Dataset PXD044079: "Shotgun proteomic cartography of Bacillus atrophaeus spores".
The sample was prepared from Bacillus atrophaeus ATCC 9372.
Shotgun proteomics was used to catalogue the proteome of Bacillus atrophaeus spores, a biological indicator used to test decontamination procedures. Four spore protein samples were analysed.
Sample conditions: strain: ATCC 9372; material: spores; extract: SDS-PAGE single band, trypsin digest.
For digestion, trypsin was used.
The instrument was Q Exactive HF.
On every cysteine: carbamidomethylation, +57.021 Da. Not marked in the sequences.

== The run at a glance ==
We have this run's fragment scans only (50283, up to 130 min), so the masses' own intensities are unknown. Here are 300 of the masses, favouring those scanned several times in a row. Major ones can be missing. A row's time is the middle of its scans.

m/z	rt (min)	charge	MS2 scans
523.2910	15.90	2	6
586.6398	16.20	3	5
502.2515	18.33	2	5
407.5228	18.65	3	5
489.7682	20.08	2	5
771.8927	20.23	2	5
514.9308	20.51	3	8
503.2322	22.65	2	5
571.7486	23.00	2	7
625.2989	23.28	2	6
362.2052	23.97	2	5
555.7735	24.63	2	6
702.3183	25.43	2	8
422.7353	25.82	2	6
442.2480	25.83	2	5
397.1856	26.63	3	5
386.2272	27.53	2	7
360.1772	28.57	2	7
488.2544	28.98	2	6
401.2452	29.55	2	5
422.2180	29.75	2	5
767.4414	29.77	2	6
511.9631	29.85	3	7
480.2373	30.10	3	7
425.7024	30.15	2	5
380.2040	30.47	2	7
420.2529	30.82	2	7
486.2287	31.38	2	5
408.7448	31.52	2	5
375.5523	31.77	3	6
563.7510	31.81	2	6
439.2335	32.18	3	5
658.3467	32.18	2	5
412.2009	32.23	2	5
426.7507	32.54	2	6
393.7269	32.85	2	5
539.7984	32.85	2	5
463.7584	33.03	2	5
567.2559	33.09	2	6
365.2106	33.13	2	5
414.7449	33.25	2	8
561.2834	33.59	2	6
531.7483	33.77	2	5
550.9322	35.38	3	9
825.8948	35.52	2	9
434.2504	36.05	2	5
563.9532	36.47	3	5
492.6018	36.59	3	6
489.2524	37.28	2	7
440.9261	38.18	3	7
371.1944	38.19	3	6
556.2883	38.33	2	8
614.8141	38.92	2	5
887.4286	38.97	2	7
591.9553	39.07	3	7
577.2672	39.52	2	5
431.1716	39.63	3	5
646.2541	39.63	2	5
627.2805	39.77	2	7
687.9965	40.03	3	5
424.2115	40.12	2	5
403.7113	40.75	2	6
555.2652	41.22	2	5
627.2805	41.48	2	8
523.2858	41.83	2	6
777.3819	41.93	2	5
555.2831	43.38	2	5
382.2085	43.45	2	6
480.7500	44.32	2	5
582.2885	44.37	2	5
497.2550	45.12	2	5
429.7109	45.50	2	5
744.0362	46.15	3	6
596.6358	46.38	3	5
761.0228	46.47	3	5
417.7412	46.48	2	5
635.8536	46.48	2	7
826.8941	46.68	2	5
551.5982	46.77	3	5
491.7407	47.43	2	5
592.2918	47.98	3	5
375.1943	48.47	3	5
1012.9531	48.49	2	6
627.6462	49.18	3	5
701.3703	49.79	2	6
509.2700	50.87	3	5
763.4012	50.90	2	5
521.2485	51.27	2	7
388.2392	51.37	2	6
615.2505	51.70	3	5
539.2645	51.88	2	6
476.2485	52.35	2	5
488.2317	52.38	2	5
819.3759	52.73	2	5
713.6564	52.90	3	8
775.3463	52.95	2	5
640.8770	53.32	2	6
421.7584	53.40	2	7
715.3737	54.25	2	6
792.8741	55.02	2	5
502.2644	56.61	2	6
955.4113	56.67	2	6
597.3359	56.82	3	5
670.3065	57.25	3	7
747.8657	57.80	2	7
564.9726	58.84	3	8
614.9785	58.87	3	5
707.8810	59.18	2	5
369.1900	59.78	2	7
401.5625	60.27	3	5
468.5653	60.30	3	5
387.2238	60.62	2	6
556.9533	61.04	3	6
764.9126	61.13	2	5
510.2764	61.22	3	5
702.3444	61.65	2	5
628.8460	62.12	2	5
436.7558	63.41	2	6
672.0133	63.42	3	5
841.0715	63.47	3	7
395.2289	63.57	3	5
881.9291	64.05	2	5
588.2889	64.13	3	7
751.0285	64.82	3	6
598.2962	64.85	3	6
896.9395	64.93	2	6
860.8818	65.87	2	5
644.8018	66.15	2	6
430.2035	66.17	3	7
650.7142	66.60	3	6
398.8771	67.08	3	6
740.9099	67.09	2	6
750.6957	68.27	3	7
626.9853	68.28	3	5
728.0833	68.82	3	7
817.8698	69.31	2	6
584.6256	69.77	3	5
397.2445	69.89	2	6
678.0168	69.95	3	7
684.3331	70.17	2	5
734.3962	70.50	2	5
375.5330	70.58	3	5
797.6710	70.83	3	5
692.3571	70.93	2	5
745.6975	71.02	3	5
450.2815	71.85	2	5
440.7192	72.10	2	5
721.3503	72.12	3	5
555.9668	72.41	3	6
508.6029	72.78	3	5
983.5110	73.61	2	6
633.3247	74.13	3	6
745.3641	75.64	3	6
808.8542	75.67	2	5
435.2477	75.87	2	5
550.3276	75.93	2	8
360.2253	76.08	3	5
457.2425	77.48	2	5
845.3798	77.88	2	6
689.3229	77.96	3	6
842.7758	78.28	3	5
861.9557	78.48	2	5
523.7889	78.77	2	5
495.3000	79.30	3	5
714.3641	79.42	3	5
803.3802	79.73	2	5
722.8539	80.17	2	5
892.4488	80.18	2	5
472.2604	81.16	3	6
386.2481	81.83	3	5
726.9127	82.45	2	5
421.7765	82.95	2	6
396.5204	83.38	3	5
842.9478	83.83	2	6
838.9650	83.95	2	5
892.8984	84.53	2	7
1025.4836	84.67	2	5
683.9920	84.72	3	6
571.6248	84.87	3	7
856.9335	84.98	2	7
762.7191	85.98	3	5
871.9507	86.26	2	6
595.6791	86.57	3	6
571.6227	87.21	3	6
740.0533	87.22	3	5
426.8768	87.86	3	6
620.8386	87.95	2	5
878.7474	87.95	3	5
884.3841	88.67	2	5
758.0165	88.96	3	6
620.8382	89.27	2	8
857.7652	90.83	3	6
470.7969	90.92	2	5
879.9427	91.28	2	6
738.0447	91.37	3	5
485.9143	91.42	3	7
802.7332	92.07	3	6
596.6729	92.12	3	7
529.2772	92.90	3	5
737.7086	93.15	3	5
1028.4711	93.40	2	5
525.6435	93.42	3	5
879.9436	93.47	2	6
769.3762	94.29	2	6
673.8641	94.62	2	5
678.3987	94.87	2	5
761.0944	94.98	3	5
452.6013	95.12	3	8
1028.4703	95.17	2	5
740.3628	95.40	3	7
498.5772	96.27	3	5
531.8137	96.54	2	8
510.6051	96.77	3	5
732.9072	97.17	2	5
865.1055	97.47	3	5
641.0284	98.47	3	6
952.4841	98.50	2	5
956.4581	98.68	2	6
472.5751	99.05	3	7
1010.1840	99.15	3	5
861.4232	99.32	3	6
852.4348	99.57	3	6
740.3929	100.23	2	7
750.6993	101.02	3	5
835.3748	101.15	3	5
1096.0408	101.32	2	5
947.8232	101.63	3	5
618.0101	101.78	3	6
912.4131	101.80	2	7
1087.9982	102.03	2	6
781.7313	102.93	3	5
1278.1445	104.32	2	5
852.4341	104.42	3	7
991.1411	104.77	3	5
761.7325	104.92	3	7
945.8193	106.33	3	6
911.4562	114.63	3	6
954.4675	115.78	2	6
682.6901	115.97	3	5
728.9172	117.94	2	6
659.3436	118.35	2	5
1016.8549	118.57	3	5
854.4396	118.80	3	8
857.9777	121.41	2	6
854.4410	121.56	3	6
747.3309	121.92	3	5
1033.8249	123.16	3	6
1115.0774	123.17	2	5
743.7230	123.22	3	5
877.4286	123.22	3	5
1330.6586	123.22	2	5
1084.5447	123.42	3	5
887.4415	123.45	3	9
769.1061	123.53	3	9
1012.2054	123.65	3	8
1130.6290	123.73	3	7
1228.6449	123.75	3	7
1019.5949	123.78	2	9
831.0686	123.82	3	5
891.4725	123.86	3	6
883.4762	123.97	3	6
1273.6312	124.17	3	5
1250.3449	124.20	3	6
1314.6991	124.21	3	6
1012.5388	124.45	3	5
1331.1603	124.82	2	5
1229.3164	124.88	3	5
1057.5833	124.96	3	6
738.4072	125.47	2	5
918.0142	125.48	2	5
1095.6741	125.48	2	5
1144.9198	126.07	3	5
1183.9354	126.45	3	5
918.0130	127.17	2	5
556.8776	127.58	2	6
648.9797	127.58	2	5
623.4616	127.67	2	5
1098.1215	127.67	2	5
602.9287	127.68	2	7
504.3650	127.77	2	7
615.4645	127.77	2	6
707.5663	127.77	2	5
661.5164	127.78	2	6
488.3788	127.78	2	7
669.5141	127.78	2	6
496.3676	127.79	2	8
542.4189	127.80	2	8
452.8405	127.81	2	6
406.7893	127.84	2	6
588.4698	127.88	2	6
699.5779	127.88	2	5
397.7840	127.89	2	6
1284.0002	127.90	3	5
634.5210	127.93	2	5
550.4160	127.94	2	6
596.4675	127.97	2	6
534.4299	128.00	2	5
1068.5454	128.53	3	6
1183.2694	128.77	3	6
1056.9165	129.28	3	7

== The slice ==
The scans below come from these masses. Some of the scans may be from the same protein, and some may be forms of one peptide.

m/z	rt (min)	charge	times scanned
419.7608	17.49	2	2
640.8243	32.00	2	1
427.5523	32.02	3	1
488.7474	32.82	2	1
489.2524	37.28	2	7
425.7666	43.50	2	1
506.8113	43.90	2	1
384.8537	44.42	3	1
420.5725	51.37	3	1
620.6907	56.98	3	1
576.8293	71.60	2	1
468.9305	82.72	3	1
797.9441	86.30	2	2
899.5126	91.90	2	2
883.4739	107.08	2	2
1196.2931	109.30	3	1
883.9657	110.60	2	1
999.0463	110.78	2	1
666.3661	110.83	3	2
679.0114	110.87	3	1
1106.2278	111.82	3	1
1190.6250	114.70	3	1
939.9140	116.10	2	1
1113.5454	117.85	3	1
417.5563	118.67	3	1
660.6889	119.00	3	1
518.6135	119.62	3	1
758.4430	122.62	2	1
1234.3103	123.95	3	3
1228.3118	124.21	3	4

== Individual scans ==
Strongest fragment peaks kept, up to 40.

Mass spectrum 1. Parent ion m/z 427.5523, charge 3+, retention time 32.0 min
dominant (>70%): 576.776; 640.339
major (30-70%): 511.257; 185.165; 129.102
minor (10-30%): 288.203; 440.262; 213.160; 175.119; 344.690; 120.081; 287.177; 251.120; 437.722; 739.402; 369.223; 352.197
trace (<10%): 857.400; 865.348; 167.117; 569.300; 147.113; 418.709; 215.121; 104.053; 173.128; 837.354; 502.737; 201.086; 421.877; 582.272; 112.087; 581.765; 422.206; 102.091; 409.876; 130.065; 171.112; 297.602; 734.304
Possible peptides:
* KMFGEDREIR, 99%
Protein: Phenylalanine--tRNA ligase alpha subunit (pheS, A0ABN3ZGE0)
Peak annotations:
104.053 immonium M
112.087 immonium R-NH3
120.081 immonium F
175.119 y1
287.177 y4^2
288.203 y2
344.690 y5^2
421.877 precursor-NH3^3
437.722 y7^2
511.257 y8^2
576.776 y9^2
Probably co-isolated: IVAEAPPR, 2+, precursor 426.75. Ions: b2 213.160, y3 369.223, y4 440.262, y5 569.300, y6 640.339

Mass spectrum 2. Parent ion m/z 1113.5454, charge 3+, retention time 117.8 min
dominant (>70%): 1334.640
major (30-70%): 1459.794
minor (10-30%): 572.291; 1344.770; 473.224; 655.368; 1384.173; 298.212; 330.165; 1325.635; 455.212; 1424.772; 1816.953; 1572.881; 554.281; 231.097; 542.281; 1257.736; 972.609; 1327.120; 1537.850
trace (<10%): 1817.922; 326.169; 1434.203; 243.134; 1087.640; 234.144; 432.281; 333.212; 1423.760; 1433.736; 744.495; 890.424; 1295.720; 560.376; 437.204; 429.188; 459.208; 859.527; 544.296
Possible peptides:
* EITEVVPGSVSAEVISLNAEEMIEEGKELAK + a calcium ion in place of two protons (+37.947 Da) (site open), 40%
Protein: Probable transaldolase (tal, A0ABM5M2D4), if the peptide is right
Peak annotations:
243.134 b2
326.169 b3-H2O
330.165 internal TEV
455.212 b4-H2O
473.224 b4
544.296 a5
554.281 b5-H2O
572.291 b5
1325.635 y25-H2O^2
1334.640 y25^2
1384.173 y26^2

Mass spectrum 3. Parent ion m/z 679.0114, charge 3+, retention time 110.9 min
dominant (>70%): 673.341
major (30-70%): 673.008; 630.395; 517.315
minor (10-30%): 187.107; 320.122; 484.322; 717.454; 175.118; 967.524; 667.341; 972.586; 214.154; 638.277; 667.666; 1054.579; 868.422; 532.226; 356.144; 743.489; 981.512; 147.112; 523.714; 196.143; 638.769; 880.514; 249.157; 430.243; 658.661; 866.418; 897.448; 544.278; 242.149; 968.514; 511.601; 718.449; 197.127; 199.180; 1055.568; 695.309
Possible peptides:
* QIFDVHGLDTQIIAASIR with a calcium ion in place of two protons (+37.947 Da) (unlocalised), 40%
Protein: Probable transaldolase (tal, A0ABM5M2D4), if the peptide is right
Peak annotations:
175.118 y1
214.154 a2
242.149 b2
517.315 y5
523.714 b9-NH3^2
532.226 b9^2
630.395 y6
638.277 b11-NH3^2
673.008 precursor-H2O^3
673.341 precursor-NH3^3
743.489 y7
897.448 y16^2
972.586 y9

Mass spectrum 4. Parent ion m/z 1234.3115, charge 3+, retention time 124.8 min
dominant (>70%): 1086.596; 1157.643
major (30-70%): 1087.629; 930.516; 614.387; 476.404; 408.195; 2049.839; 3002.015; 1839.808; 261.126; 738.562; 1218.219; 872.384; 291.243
Possible peptides:
* M[Oxidation]LFFIDTANIDEIKEAYELGVLAGVTTNPSLVAK via the M+2 peak, 35%
* M[Oxidation]LFFIDTAN[Deamidated]IDEIKEAYELGVLAGVTTNPSLVAK via the M+1 peak, 25%
Deamidation and a 13C precursor both add about 1 Da.
Protein: Probable transaldolase (tal, A0ABM5M2D4), if the peptide is right
Peak annotations under the best match:
261.126 b2
408.195 b3
614.387 y6
930.516 y9
1086.596 y11
1157.643 y12

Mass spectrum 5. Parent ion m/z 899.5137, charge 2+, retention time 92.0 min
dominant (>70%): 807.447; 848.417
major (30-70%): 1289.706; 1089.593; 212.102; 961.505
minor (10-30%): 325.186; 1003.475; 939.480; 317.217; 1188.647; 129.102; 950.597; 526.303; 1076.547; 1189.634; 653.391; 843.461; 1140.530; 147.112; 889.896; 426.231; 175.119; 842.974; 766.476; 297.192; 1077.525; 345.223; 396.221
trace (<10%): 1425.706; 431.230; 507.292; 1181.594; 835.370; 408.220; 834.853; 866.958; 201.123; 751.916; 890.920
Possible peptides:
* IAPNITVKIPMTSDGLK, 99%
Protein: Probable transaldolase (tal, A0ABM5M2D4)
Peak annotations:
129.102 y1-H2O
147.112 y1
201.123 internal TV
212.102 internal PN
317.217 y3
325.186 internal PNI
396.221 b4
426.231 internal PNIT
653.391 internal PNITVK
807.447 y15^2
842.974 y16^2
848.417 y8
950.597 b9
961.505 y9
1089.593 y10
1188.647 y11
1289.706 y12

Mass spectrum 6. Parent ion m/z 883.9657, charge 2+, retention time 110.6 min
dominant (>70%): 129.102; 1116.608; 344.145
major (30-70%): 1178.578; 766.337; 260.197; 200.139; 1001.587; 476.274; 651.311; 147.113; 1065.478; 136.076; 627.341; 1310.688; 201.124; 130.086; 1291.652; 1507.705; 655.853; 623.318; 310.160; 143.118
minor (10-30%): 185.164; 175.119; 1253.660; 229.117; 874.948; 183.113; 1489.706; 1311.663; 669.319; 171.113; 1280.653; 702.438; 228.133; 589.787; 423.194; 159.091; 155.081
Possible peptides:
* LDDIGHN[Deamidated]GLELISEIK, 99%
Protein: Probable transaldolase (tal, A0ABM5M2D4)
Peak annotations:
129.102 y1-H2O
130.086 y1-NH3
143.118 internal IG-CO
147.113 y1
171.113 internal IG
201.124 a2
229.117 b2
260.197 y2
344.145 b3
476.274 y4
589.787 b11^2
623.318 a6
627.341 y11^2
651.311 b6
655.853 y12^2
702.438 y6
766.337 b7
874.948 precursor-H2O^2
1001.587 y9
1065.478 b10
1116.608 y10
1178.578 b11
1253.660 y11
1291.652 b12
1310.688 y12
1489.706 b14-H2O
1507.705 b14

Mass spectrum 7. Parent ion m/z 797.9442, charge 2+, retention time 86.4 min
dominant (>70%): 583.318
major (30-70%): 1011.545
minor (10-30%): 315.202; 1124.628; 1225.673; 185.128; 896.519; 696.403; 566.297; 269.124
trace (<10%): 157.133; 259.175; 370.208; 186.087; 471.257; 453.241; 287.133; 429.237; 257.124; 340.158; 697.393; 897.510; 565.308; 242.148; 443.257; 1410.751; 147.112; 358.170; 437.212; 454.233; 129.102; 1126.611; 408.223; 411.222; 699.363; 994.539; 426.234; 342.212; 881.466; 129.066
Possible peptides:
* LAGQTIDVTLPGNPAK, 99%
Protein: Phenylalanine--tRNA ligase alpha subunit (pheS, A0ABN3ZGE0)
Peak annotations:
129.066 internal AG
129.102 y1-H2O
147.112 y1
157.133 a2
185.128 b2
186.087 internal GQ
242.148 b3
257.124 internal AGQ
269.124 internal PGN
287.133 internal GQT
315.202 y3
340.158 internal GNPA
342.212 a4
358.170 internal AGQT
370.208 b4
437.212 internal PGNPA
443.257 a5
453.241 b5-H2O
454.233 b5-NH3
471.257 b5
566.297 y6-NH3
583.318 y6
696.403 y7
699.363 b7
881.466 b9-H2O
896.519 y9
1011.545 y10
1124.628 y11
1225.673 y12
1410.751 y14

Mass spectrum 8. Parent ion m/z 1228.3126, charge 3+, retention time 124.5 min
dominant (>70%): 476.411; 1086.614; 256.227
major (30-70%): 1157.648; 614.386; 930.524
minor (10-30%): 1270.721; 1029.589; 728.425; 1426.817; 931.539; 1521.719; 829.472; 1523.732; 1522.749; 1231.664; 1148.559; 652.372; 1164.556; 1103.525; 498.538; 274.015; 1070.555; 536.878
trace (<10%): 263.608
Possible peptides:
* MLFFIDTANIDEIKEAYELGVLAGVTTNPSLVAK, 90%
Protein: Probable transaldolase (tal, A0ABM5M2D4)
Peak annotations:
614.386 y6
728.425 y7
829.472 y8
930.524 y9
1029.589 y10
1086.614 y11
1148.559 b10-H2O
1157.648 y12
1270.721 y13
1426.817 y15
1523.732 b13

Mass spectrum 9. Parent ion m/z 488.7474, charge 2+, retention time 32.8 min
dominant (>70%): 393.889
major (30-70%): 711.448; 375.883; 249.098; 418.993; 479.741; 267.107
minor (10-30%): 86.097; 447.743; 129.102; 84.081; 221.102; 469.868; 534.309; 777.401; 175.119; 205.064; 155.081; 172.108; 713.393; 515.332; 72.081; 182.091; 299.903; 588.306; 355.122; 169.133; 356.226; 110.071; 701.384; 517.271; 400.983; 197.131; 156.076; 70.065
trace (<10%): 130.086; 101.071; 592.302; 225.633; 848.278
Possible peptides:
* M[Oxidation]GALANEVR, 99%
Protein: Phenylalanine--tRNA ligase alpha subunit (pheS, A0ABN3ZGE0)
Peak annotations:
72.081 immonium V
86.097 immonium L/I
175.119 y1
205.064 b2
479.741 precursor-H2O^2
517.271 y4
588.306 y5
701.384 y6

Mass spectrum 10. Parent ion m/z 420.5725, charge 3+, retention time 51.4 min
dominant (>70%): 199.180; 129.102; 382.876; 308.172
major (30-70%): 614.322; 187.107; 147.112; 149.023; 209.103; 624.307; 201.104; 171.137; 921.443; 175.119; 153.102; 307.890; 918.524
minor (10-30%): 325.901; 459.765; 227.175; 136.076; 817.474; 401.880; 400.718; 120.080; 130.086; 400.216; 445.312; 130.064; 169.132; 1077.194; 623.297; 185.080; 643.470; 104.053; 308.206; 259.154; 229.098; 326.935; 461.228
Possible peptides:
* IPMTSDGLKAVK, 90%
Protein: Probable transaldolase (tal, A0ABM5M2D4)
Peak annotations:
104.053 immonium M
129.102 y1-H2O
130.086 y1-NH3
147.112 y1
382.876 y11^3
445.312 y4
459.765 y9^2
817.474 y8
918.524 y9

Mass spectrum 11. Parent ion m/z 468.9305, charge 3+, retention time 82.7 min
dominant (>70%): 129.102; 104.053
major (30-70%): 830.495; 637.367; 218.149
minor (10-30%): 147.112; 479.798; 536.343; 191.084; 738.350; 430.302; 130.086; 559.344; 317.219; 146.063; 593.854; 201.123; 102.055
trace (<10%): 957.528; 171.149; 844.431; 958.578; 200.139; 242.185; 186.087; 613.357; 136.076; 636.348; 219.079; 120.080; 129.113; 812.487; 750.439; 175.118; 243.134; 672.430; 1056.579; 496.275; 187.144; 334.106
Possible peptides:
* MSDLKGTLELVAK, 99%
Protein: Phenylalanine--tRNA ligase alpha subunit (pheS, A0ABN3ZGE0)
Peak annotations:
102.055 immonium E
104.053 immonium M
129.102 y1-H2O
130.086 y1-NH3
147.112 y1
191.084 a2
200.139 y2-H2O
201.123 y2-NH3
218.149 y2
219.079 b2
242.185 internal LK
243.134 internal LE
317.219 y3
334.106 b3
430.302 y4
479.798 y9^2
536.343 y10^2
559.344 y5
593.854 y11^2
637.367 y12^2
672.430 y6
812.487 y8-H2O
830.495 y8

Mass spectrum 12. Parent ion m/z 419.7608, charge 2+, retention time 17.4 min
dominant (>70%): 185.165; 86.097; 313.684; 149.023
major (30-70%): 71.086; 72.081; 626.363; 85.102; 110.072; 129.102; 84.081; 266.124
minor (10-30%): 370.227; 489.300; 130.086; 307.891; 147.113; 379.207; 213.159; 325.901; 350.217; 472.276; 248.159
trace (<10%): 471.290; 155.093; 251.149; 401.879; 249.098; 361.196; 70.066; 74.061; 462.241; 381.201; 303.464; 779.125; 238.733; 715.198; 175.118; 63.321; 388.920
Possible peptides:
* VIHQLTK, 99%
Protein: Probable transaldolase (tal, A0ABM5M2D4)
Peak annotations:
72.081 immonium V
74.061 immonium T
84.081 immonium K-NH3
86.097 immonium L/I
110.072 immonium H
129.102 y1-H2O
130.086 y1-NH3
147.113 y1
185.165 a2
213.159 b2
248.159 y2
251.149 internal IH
266.124 internal HQ
313.684 y5^2
350.217 b3
370.227 y6^2
379.207 internal IHQ
471.290 y4-H2O
472.276 y4-NH3
489.300 y4
626.363 y5

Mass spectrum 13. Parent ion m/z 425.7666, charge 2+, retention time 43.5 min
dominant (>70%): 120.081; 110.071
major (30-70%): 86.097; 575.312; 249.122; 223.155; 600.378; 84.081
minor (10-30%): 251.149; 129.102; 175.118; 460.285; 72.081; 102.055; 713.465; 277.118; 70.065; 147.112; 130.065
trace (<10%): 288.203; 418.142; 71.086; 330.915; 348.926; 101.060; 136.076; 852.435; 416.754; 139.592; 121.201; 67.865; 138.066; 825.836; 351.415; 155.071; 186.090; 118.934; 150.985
Possible peptides:
* HKGKGPVK, 40%
Protein: Phenylalanine--tRNA ligase alpha subunit (pheS, A0ABN3ZGE0), if the peptide is right
Peak annotations:
70.065 immonium P
72.081 immonium V
84.081 immonium K-NH3
110.071 immonium H
129.102 y1-H2O
147.112 y1
416.754 precursor-H2O^2
713.465 y7

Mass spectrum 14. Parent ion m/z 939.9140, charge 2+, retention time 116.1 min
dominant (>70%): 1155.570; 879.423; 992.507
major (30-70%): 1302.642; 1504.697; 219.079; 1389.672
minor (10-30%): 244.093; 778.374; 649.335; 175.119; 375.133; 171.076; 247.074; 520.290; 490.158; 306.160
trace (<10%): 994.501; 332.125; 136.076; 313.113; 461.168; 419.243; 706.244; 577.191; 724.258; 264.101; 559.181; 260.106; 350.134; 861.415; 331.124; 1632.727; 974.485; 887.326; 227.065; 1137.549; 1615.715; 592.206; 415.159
Possible peptides:
* DMQDSFYITEETLMR, 99%
Protein: Phenylalanine--tRNA ligase alpha subunit (pheS, A0ABN3ZGE0)
Peak annotations:
136.076 immonium Y
175.119 y1
219.079 a2
244.093 internal QD
247.074 b2
260.106 internal MQ
306.160 y2
313.113 internal QDS-H2O
331.124 internal QDS
332.125 internal DSF-H2O
350.134 internal DSF
375.133 b3
419.243 y3
490.158 b4
520.290 y4
559.181 b5-H2O
577.191 b5
649.335 y5
706.244 b6-H2O
724.258 b6
778.374 y6
861.415 y7-H2O
879.423 y7
887.326 b7
992.507 y8
1137.549 y9-H2O
1155.570 y9
1302.642 y10
1389.672 y11
1504.697 y12
1615.715 y13-NH3

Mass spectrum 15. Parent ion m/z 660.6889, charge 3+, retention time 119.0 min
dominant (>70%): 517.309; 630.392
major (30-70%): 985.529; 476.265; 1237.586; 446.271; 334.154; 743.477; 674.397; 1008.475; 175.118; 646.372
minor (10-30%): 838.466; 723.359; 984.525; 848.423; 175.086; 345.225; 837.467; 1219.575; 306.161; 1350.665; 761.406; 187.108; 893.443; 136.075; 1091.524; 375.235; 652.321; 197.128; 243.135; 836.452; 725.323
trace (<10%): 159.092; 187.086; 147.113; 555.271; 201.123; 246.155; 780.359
Possible peptides:
* [Gln->pyro-Glu]-QIFDVHGLDTQIIAASIR, 99%
Protein: Probable transaldolase (tal, A0ABM5M2D4)
Peak annotations:
175.118 y1
197.128 a2
201.123 internal SI
375.235 y3
446.271 y4
517.309 y5
555.271 b10^2
630.392 y6
743.477 y7
780.359 b7
893.443 b8
1008.475 b9
1219.575 b11-H2O
1237.586 b11
1350.665 b12

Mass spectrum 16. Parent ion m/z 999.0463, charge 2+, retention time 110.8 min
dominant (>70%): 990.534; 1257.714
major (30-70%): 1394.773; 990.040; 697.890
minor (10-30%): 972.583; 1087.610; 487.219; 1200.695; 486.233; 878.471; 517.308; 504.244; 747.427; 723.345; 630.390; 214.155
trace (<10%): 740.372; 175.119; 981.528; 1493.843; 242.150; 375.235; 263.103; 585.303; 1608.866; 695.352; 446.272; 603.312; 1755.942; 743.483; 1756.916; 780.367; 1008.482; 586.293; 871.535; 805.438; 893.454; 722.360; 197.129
Relative to scan 15, the neutral mass is about 17.03 Da heavier. Recurring here: that scan's y1, y3, y4, y5, y6 and y7.
Possible peptides:
* QIFDVHGLDTQIIAASIR, 99%
Protein: Probable transaldolase (tal, A0ABM5M2D4)
Peak annotations:
175.119 y1
214.155 a2
242.150 b2
263.103 internal FD
375.235 y3
446.272 y4
486.233 b4-H2O
487.219 b4-NH3
504.244 b4
517.308 y5
585.303 b5-H2O
603.312 b5
630.390 y6
697.890 y13^2
722.360 b6-H2O
723.345 b6-NH3
740.372 b6
743.483 y7
747.427 y14^2
780.367 b7-NH3
871.535 y8
878.471 y16^2
893.454 b8-NH3
972.583 y9
990.040 precursor-H2O^2
990.534 precursor-NH3^2
1008.482 b9-NH3
1087.610 y10
1200.695 y11
1257.714 y12
1394.773 y13
1493.843 y14
1608.866 y15
1755.942 y16

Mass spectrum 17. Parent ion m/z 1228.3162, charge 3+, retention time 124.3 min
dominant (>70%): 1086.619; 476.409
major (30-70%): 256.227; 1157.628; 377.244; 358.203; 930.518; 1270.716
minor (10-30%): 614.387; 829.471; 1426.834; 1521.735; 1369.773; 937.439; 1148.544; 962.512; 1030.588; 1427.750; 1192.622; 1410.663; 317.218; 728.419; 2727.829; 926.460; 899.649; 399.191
Same precursor as scan 8 and at about the same time. Recurring here: that scan's y6, y7, y8, y9, y11, y13 and y15.
Possible peptides:
* MLFFIDTANIDEIKEAYELGVLAGVTTNPSLVAK, 90%
Protein: Probable transaldolase (tal, A0ABM5M2D4)
Peak annotations:
317.218 y3
614.387 y6
728.419 y7
829.471 y8
926.460 b16^2
930.518 y9
1086.619 y11
1148.544 b20-H2O^2
1270.716 y13
1410.663 b12
1426.834 y15
1427.750 b26^2

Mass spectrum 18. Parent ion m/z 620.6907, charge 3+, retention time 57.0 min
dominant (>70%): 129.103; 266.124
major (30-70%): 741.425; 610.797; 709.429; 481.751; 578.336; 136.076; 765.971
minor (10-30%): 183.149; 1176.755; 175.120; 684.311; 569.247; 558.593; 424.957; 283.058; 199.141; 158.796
Possible peptides:
* GAHIGTM[Oxidation]PLKVIHQLTK, 60%
Protein: Probable transaldolase (tal, A0ABM5M2D4), if the peptide is right
Peak annotations:
129.103 y1-H2O
266.124 b3
684.311 b7
709.429 y13-CH4SO^2
741.425 y13^2
1176.755 y10

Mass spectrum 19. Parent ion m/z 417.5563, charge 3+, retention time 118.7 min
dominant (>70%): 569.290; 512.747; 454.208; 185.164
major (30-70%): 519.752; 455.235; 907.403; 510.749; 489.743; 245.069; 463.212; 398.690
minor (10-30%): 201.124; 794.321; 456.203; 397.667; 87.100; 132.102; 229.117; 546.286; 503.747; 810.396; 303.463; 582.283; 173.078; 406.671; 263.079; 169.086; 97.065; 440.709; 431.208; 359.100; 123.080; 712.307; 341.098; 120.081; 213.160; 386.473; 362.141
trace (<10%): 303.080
Possible peptides:
* LVEVVEEAVII and a calcium ion in place of two protons (+37.947 Da), position not fixed by the fragments, 55%
Protein: Small ribosomal subunit protein uS17 (rpsQ, A0ABM5M414), if the peptide is right
Peak annotations:
132.102 y1
185.164 a2
213.160 b2
582.283 y5
810.396 y7
907.403 b8

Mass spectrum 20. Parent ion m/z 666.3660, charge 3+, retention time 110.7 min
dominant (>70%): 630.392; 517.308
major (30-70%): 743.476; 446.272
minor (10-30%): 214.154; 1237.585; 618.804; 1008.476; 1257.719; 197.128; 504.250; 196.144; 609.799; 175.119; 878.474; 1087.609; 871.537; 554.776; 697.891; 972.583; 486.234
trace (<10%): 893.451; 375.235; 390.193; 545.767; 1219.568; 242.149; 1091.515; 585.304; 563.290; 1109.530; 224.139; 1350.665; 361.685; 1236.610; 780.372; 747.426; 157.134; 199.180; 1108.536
Same neutral mass as scan 16, at another charge and at about the same time. The peaks in common include scan 16's y7, y8, y9, y10, y12, y13^2, y14^2 and y16^2.
Possible peptides:
* QIFDVHGLDTQIIAASIR, 99%
Protein: Probable transaldolase (tal, A0ABM5M2D4)
Peak annotations:
175.119 y1
214.154 a2
224.139 b2-H2O
242.149 b2
361.685 b6-H2O^2
375.235 y3
390.193 b7-H2O^2
446.272 y4
486.234 b4-H2O
504.250 b4
517.308 y5
554.776 b10-H2O^2
585.304 b5-H2O
618.804 b11-H2O^2
630.392 y6
697.891 y13^2
743.476 y7
747.426 y14^2
780.372 b7-NH3
871.537 y8
878.474 y16^2
893.451 b8-NH3
972.583 y9
1008.476 b9-NH3
1087.609 y10
1108.536 b10-H2O
1109.530 b10-NH3
1236.610 b11-H2O
1237.585 b11-NH3
1257.719 y12
1350.665 b12-NH3

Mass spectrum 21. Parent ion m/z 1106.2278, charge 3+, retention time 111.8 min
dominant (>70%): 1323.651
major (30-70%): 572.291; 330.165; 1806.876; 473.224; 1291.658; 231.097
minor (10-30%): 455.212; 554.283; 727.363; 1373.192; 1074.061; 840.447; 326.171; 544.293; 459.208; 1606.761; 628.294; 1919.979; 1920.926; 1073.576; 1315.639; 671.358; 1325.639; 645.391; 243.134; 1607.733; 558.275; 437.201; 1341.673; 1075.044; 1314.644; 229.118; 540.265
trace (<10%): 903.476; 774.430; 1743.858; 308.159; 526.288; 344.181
Possible peptides:
* EITEVVPGSVSAEVISLNAEEM[Oxidation]IEEGKELAK, 90%
Protein: Probable transaldolase (tal, A0ABM5M2D4)
Peak annotations:
229.118 internal EV
231.097 internal TE
243.134 b2
326.171 b3-H2O
330.165 internal TEV
344.181 b3
455.212 b4-H2O
473.224 b4
544.293 a5
554.283 b5-H2O
572.291 b5
645.391 y6
671.358 b6
774.430 y7
903.476 y8
1291.658 y25-CH4SO^2
1314.644 y25-H2O^2
1323.651 y25^2
1373.192 y26^2
1606.761 y14
1806.876 y16

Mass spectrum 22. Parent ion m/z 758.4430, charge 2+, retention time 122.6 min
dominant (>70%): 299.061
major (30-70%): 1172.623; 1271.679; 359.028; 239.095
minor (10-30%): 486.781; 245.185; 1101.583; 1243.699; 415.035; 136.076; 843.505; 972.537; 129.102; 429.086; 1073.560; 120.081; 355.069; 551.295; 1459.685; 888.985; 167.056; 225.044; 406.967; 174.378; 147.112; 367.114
Possible peptides:
* FRLVEVVEEAVII, 90%
Protein: Small ribosomal subunit protein uS17 (rpsQ, A0ABM5M414)
Peak annotations:
120.081 immonium F
245.185 y2
486.781 b8^2
551.295 b9^2
843.505 b7
972.537 b8
1101.583 b9
1172.623 b10
1243.699 a11
1271.679 b11

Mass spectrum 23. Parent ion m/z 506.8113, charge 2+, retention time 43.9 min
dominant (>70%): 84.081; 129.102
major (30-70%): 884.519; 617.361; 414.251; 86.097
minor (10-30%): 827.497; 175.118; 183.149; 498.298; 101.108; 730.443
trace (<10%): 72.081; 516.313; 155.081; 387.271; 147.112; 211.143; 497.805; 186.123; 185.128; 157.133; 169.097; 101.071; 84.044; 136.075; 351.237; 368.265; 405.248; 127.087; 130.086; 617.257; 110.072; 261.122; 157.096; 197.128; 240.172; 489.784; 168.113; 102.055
Possible peptides:
* KGPITEVLR, 99%
Protein: Phenylalanine--tRNA ligase alpha subunit (pheS, A0ABN3ZGE0)
Peak annotations:
72.081 immonium V
84.044 immonium E-H2O
84.081 immonium K-NH3
86.097 immonium L/I
101.108 a1
102.055 immonium E
127.087 internal GP-CO
155.081 internal GP
168.113 b2-H2O
169.097 b2-NH3
175.118 y1
183.149 internal PI-CO
186.123 b2
211.143 internal PI
387.271 y3
405.248 y7-H2O^2
414.251 y7^2
497.805 precursor-H2O^2
498.298 precursor-NH3^2
516.313 y4
617.361 y5
730.443 y6
827.497 y7
884.519 y8

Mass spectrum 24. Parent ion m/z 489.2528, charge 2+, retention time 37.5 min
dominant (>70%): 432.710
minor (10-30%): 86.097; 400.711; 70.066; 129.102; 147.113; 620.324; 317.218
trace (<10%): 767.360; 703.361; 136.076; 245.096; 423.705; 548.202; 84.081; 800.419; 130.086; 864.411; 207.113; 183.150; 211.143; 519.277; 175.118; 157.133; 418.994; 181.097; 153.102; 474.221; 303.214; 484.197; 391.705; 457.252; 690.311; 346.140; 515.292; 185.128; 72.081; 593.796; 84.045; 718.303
Relative to scan 5, the neutral mass is about 820.52 Da lighter. Shared peaks include scan 5's y1 and y3. Shifted by that mass, divided by the ion's charge: scan 5's y16^2 to 432.710 (y8^2 here).
Possible peptides:
* IPM[Oxidation]TSDGLK, 99%
Protein: Probable transaldolase (tal, A0ABM5M2D4)
Peak annotations:
70.066 immonium P
84.081 immonium K-NH3
86.097 immonium L/I
129.102 y1-H2O
130.086 y1-NH3
147.113 y1
183.150 a2
211.143 b2
245.096 internal PM[Oxidation]
317.218 y3
346.140 internal PM[Oxidation]T
400.711 y8-CH4SO^2
423.705 y8-H2O^2
432.710 y8^2
457.252 precursor-CH4SO^2
519.277 y5
548.202 internal PM[Oxidation]TSD
620.324 y6
690.311 a7
703.361 y7-CH4SO
718.303 b7
767.360 y7
800.419 y8-CH4SO
864.411 y8

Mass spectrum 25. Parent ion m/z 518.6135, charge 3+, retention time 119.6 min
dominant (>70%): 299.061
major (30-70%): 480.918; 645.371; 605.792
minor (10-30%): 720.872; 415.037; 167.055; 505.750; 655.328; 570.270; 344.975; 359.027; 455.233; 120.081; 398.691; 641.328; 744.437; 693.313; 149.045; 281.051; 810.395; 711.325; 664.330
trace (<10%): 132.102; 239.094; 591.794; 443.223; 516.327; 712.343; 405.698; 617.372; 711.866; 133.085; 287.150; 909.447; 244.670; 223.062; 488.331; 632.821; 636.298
Possible peptides:
* FRLVEVVEEAVII with a calcium ion in place of two protons (+37.947 Da) (unlocalised), 90%
Protein: Small ribosomal subunit protein uS17 (rpsQ, A0ABM5M414)
Peak annotations:
120.081 immonium F
132.102 y1
287.150 b2-NH3
488.331 a4
516.327 b4
570.270 b9^2
605.792 b10^2
617.372 a5
645.371 b5
655.328 b11^2
693.313 y6-H2O
711.325 y6
711.866 b12^2
744.437 b6
810.395 y7
909.447 y8

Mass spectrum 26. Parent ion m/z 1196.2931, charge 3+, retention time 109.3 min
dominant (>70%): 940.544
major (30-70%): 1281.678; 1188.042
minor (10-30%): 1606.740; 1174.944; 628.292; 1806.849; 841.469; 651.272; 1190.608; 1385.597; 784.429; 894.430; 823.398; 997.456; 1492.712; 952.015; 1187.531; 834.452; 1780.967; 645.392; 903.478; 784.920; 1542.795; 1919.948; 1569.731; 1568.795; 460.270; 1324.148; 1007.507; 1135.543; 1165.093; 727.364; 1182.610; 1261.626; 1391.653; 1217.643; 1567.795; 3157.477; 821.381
Possible peptides:
* LREITEVVPGSVSAEVISLNAEEM[Oxidation]IEEGKELAK via the M+1 peak, 90%
Protein: Probable transaldolase (tal, A0ABM5M2D4)
Peak annotations:
460.270 y4
645.392 y6
784.429 b15^2
841.469 b7
903.478 y8
940.544 b8
1492.712 y13
1567.795 b15
1568.795 b15 M+1
1606.740 y14
1806.849 y16
1919.948 y17

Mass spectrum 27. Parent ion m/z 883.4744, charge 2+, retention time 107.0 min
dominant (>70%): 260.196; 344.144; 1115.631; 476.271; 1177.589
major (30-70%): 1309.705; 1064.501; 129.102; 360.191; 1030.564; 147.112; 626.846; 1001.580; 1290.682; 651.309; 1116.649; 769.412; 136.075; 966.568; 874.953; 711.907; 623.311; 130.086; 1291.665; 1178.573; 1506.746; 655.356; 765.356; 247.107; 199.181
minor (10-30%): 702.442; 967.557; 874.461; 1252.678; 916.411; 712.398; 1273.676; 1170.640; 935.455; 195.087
Relative to scan 6, this peptide measures about 0.98 Da lighter. Recurring here: that scan's b3, b6, y1, y2, y4, y6 and y9. Moved by the same mass: scan 6's b7 to 765.356, b10 to 1064.501, b11 to 1177.589, b12 to 1290.682, b14 to 1506.746.
Possible peptides:
* LDDIGHNGLELISEIK, 99%
Protein: Probable transaldolase (tal, A0ABM5M2D4)
Peak annotations:
129.102 y1-H2O
130.086 y1-NH3
147.112 y1
195.087 internal GH
260.196 y2
344.144 b3
476.271 y4
623.311 a6
626.846 y11^2
651.309 b6
655.356 y12^2
702.442 y6
711.907 y13^2
765.356 b7
769.412 y14^2
874.461 precursor-H2O^2
874.953 precursor-NH3^2
935.455 b9
1001.580 y9
1064.501 b10
1115.631 y10
1177.589 b11
1252.678 y11
1290.682 b12
1309.705 y12
1506.746 b14

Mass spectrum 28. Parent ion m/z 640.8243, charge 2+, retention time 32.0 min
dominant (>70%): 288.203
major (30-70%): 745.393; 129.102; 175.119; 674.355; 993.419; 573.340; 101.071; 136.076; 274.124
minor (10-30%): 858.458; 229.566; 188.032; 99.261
Possible peptides:
* KMFGEDREIR, 90%
Protein: Phenylalanine--tRNA ligase alpha subunit (pheS, A0ABN3ZGE0)
Peak annotations:
175.119 y1
288.203 y2
573.340 y4

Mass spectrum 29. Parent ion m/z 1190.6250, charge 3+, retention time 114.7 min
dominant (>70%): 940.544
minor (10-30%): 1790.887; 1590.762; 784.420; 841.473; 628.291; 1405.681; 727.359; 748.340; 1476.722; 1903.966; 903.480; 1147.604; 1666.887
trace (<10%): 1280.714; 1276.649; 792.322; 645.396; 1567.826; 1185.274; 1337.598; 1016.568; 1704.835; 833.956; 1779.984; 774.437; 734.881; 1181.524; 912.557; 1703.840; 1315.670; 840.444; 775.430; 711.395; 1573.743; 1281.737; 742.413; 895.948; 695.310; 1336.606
Relative to scan 21, the neutral mass is about 253.19 Da heavier. The peaks in common include scan 21's y6, y7 and y8.
Possible peptides:
* LREITEVVPGSVSAEVISLNAEEMIEEGKELAK, 99%
Protein: Probable transaldolase (tal, A0ABM5M2D4)
Peak annotations:
645.396 y6
711.395 b14-NH3^2
742.413 b6
774.437 y7
784.420 b15^2
833.956 b16^2
841.473 b7
895.948 y16^2
903.480 y8
912.557 a8
940.544 b8
1016.568 y9
1147.604 y10
1276.649 y11
1280.714 b12
1315.670 y25^2
1405.681 y12
1476.722 y13
1567.826 b15
1573.743 y14-NH3
1590.762 y14
1666.887 b16
1703.840 y15
1704.835 y15 M+1
1779.984 b17
1790.887 y16
1903.966 y17

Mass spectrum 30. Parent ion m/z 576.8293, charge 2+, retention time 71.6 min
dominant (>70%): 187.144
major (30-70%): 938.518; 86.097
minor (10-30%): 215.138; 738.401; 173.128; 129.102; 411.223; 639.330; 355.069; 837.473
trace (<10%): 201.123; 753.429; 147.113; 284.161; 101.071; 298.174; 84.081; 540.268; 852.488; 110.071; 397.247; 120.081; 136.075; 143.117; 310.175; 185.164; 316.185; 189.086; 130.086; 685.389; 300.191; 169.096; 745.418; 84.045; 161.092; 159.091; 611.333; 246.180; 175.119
Possible peptides:
* TITVVVETYK, 99%
Protein: Small ribosomal subunit protein uS17 (rpsQ, A0ABM5M414)
Peak annotations:
84.045 immonium E-H2O
84.081 immonium K-NH3
86.097 immonium L/I
129.102 y1-H2O
130.086 y1-NH3
136.075 immonium Y
147.113 y1
173.128 internal TV-CO
187.144 a2
201.123 internal TV
215.138 b2
298.174 b3-H2O
300.191 internal TVV
310.175 y2
316.185 b3
397.247 b4-H2O
411.223 y3
540.268 y4
639.330 y5
738.401 y6
837.473 y7
938.518 y8

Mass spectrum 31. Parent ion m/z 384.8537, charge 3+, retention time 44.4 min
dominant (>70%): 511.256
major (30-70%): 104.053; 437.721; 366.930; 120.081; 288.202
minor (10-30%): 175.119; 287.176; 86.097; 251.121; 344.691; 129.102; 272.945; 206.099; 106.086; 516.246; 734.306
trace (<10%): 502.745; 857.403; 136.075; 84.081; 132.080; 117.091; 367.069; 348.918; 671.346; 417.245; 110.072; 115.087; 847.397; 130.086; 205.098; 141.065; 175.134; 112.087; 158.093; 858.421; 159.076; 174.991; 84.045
Relative to scan 1, the neutral mass is about 128.10 Da lighter. Shared peaks include that scan's y1, y2, y4^2, y5^2, y7^2 and y8^2.
Possible peptides:
* MFGEDREIR, 99%
Protein: Phenylalanine--tRNA ligase alpha subunit (pheS, A0ABN3ZGE0)
Peak annotations:
84.045 immonium E-H2O
86.097 immonium L/I
104.053 immonium M
112.087 immonium R-NH3
120.081 immonium F
158.093 y1-NH3
175.119 y1
205.098 internal FG
251.121 a2
287.176 y4^2
288.202 y2
344.691 y5^2
417.245 y3
437.721 y7^2
502.745 y8-NH3^2
511.256 y8^2
671.346 y5-NH3
857.403 y7-NH3

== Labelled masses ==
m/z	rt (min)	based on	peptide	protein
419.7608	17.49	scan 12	VIHQLTK	tal
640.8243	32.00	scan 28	KMFGEDREIR	pheS
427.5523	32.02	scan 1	KMFGEDREIR	pheS
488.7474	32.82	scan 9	M[Oxidation]GALANEVR	pheS
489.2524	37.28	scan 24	IPM[Oxidation]TSDGLK	tal
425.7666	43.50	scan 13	HKGKGPVK (only a guess)	pheS, if the peptide is right
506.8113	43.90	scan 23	KGPITEVLR	pheS
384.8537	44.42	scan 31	MFGEDREIR	pheS
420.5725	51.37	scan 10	IPMTSDGLKAVK	tal
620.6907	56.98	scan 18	GAHIGTM[Oxidation]PLKVIHQLTK (uncertain)	tal, if the peptide is right
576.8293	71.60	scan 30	TITVVVETYK	rpsQ
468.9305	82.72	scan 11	MSDLKGTLELVAK	pheS
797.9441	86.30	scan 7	LAGQTIDVTLPGNPAK	pheS
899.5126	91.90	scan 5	IAPNITVKIPMTSDGLK	tal
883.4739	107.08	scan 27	LDDIGHNGLELISEIK	tal
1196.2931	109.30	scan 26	LREITEVVPGSVSAEVISLNAEEM[Oxidation]IEEGKELAK via the M+1 peak	tal
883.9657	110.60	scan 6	LDDIGHN[Deamidated]GLELISEIK	tal
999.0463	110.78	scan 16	QIFDVHGLDTQIIAASIR	tal
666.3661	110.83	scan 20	QIFDVHGLDTQIIAASIR	tal
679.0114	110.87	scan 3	QIFDVHGLDTQIIAASIR + a calcium ion in place of two protons (+37.947 Da) (site open) (only a guess)	tal, if the peptide is right
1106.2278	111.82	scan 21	EITEVVPGSVSAEVISLNAEEM[Oxidation]IEEGKELAK	tal
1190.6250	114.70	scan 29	LREITEVVPGSVSAEVISLNAEEMIEEGKELAK	tal
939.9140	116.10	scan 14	DMQDSFYITEETLMR	pheS
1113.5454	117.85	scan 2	EITEVVPGSVSAEVISLNAEEMIEEGKELAK and a calcium ion in place of two protons (+37.947 Da), position not fixed by the fragments (only a guess)	tal, if the peptide is right
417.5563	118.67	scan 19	LVEVVEEAVII + a calcium ion in place of two protons (+37.947 Da) (site open) (uncertain)	rpsQ, if the peptide is right
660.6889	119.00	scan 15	[Gln->pyro-Glu]-QIFDVHGLDTQIIAASIR	tal
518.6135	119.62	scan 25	FRLVEVVEEAVII and a calcium ion in place of two protons (+37.947 Da), position not fixed by the fragments	rpsQ
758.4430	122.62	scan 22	FRLVEVVEEAVII	rpsQ
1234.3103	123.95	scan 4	M[Oxidation]LFFIDTANIDEIKEAYELGVLAGVTTNPSLVAK via the M+2 peak (only a guess)	tal, if the peptide is right
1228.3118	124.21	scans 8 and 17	MLFFIDTANIDEIKEAYELGVLAGVTTNPSLVAK	tal

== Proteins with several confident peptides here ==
- Scans 1, 7, 9, 11, 14, 23, 28 and 31: 7 peptides of Phenylalanine--tRNA ligase alpha subunit (pheS, A0ABN3ZGE0). These scans cover residues 36-44, 57-65, 88-103, 154-168 and 224-246 of its 344 residues. Scan 13 may belong here too.
- Scans 5, 6, 8, 10, 12, 15, 16, 17, 20, 21, 24, 26, 27 and 29: 9 peptides of Probable transaldolase (tal, A0ABM5M2D4). These scans cover residues 1-34, 44-96, 134-167 and 189-195 of its 212 residues. Scans 2, 3, 4 and 18 may belong here too.
- Scans 22, 25 and 30: 2 peptides of Small ribosomal subunit protein uS17 (rpsQ, A0ABM5M414). These scans cover residues 22-31 and 75-87 of its 87 residues. Scan 19 may belong here too.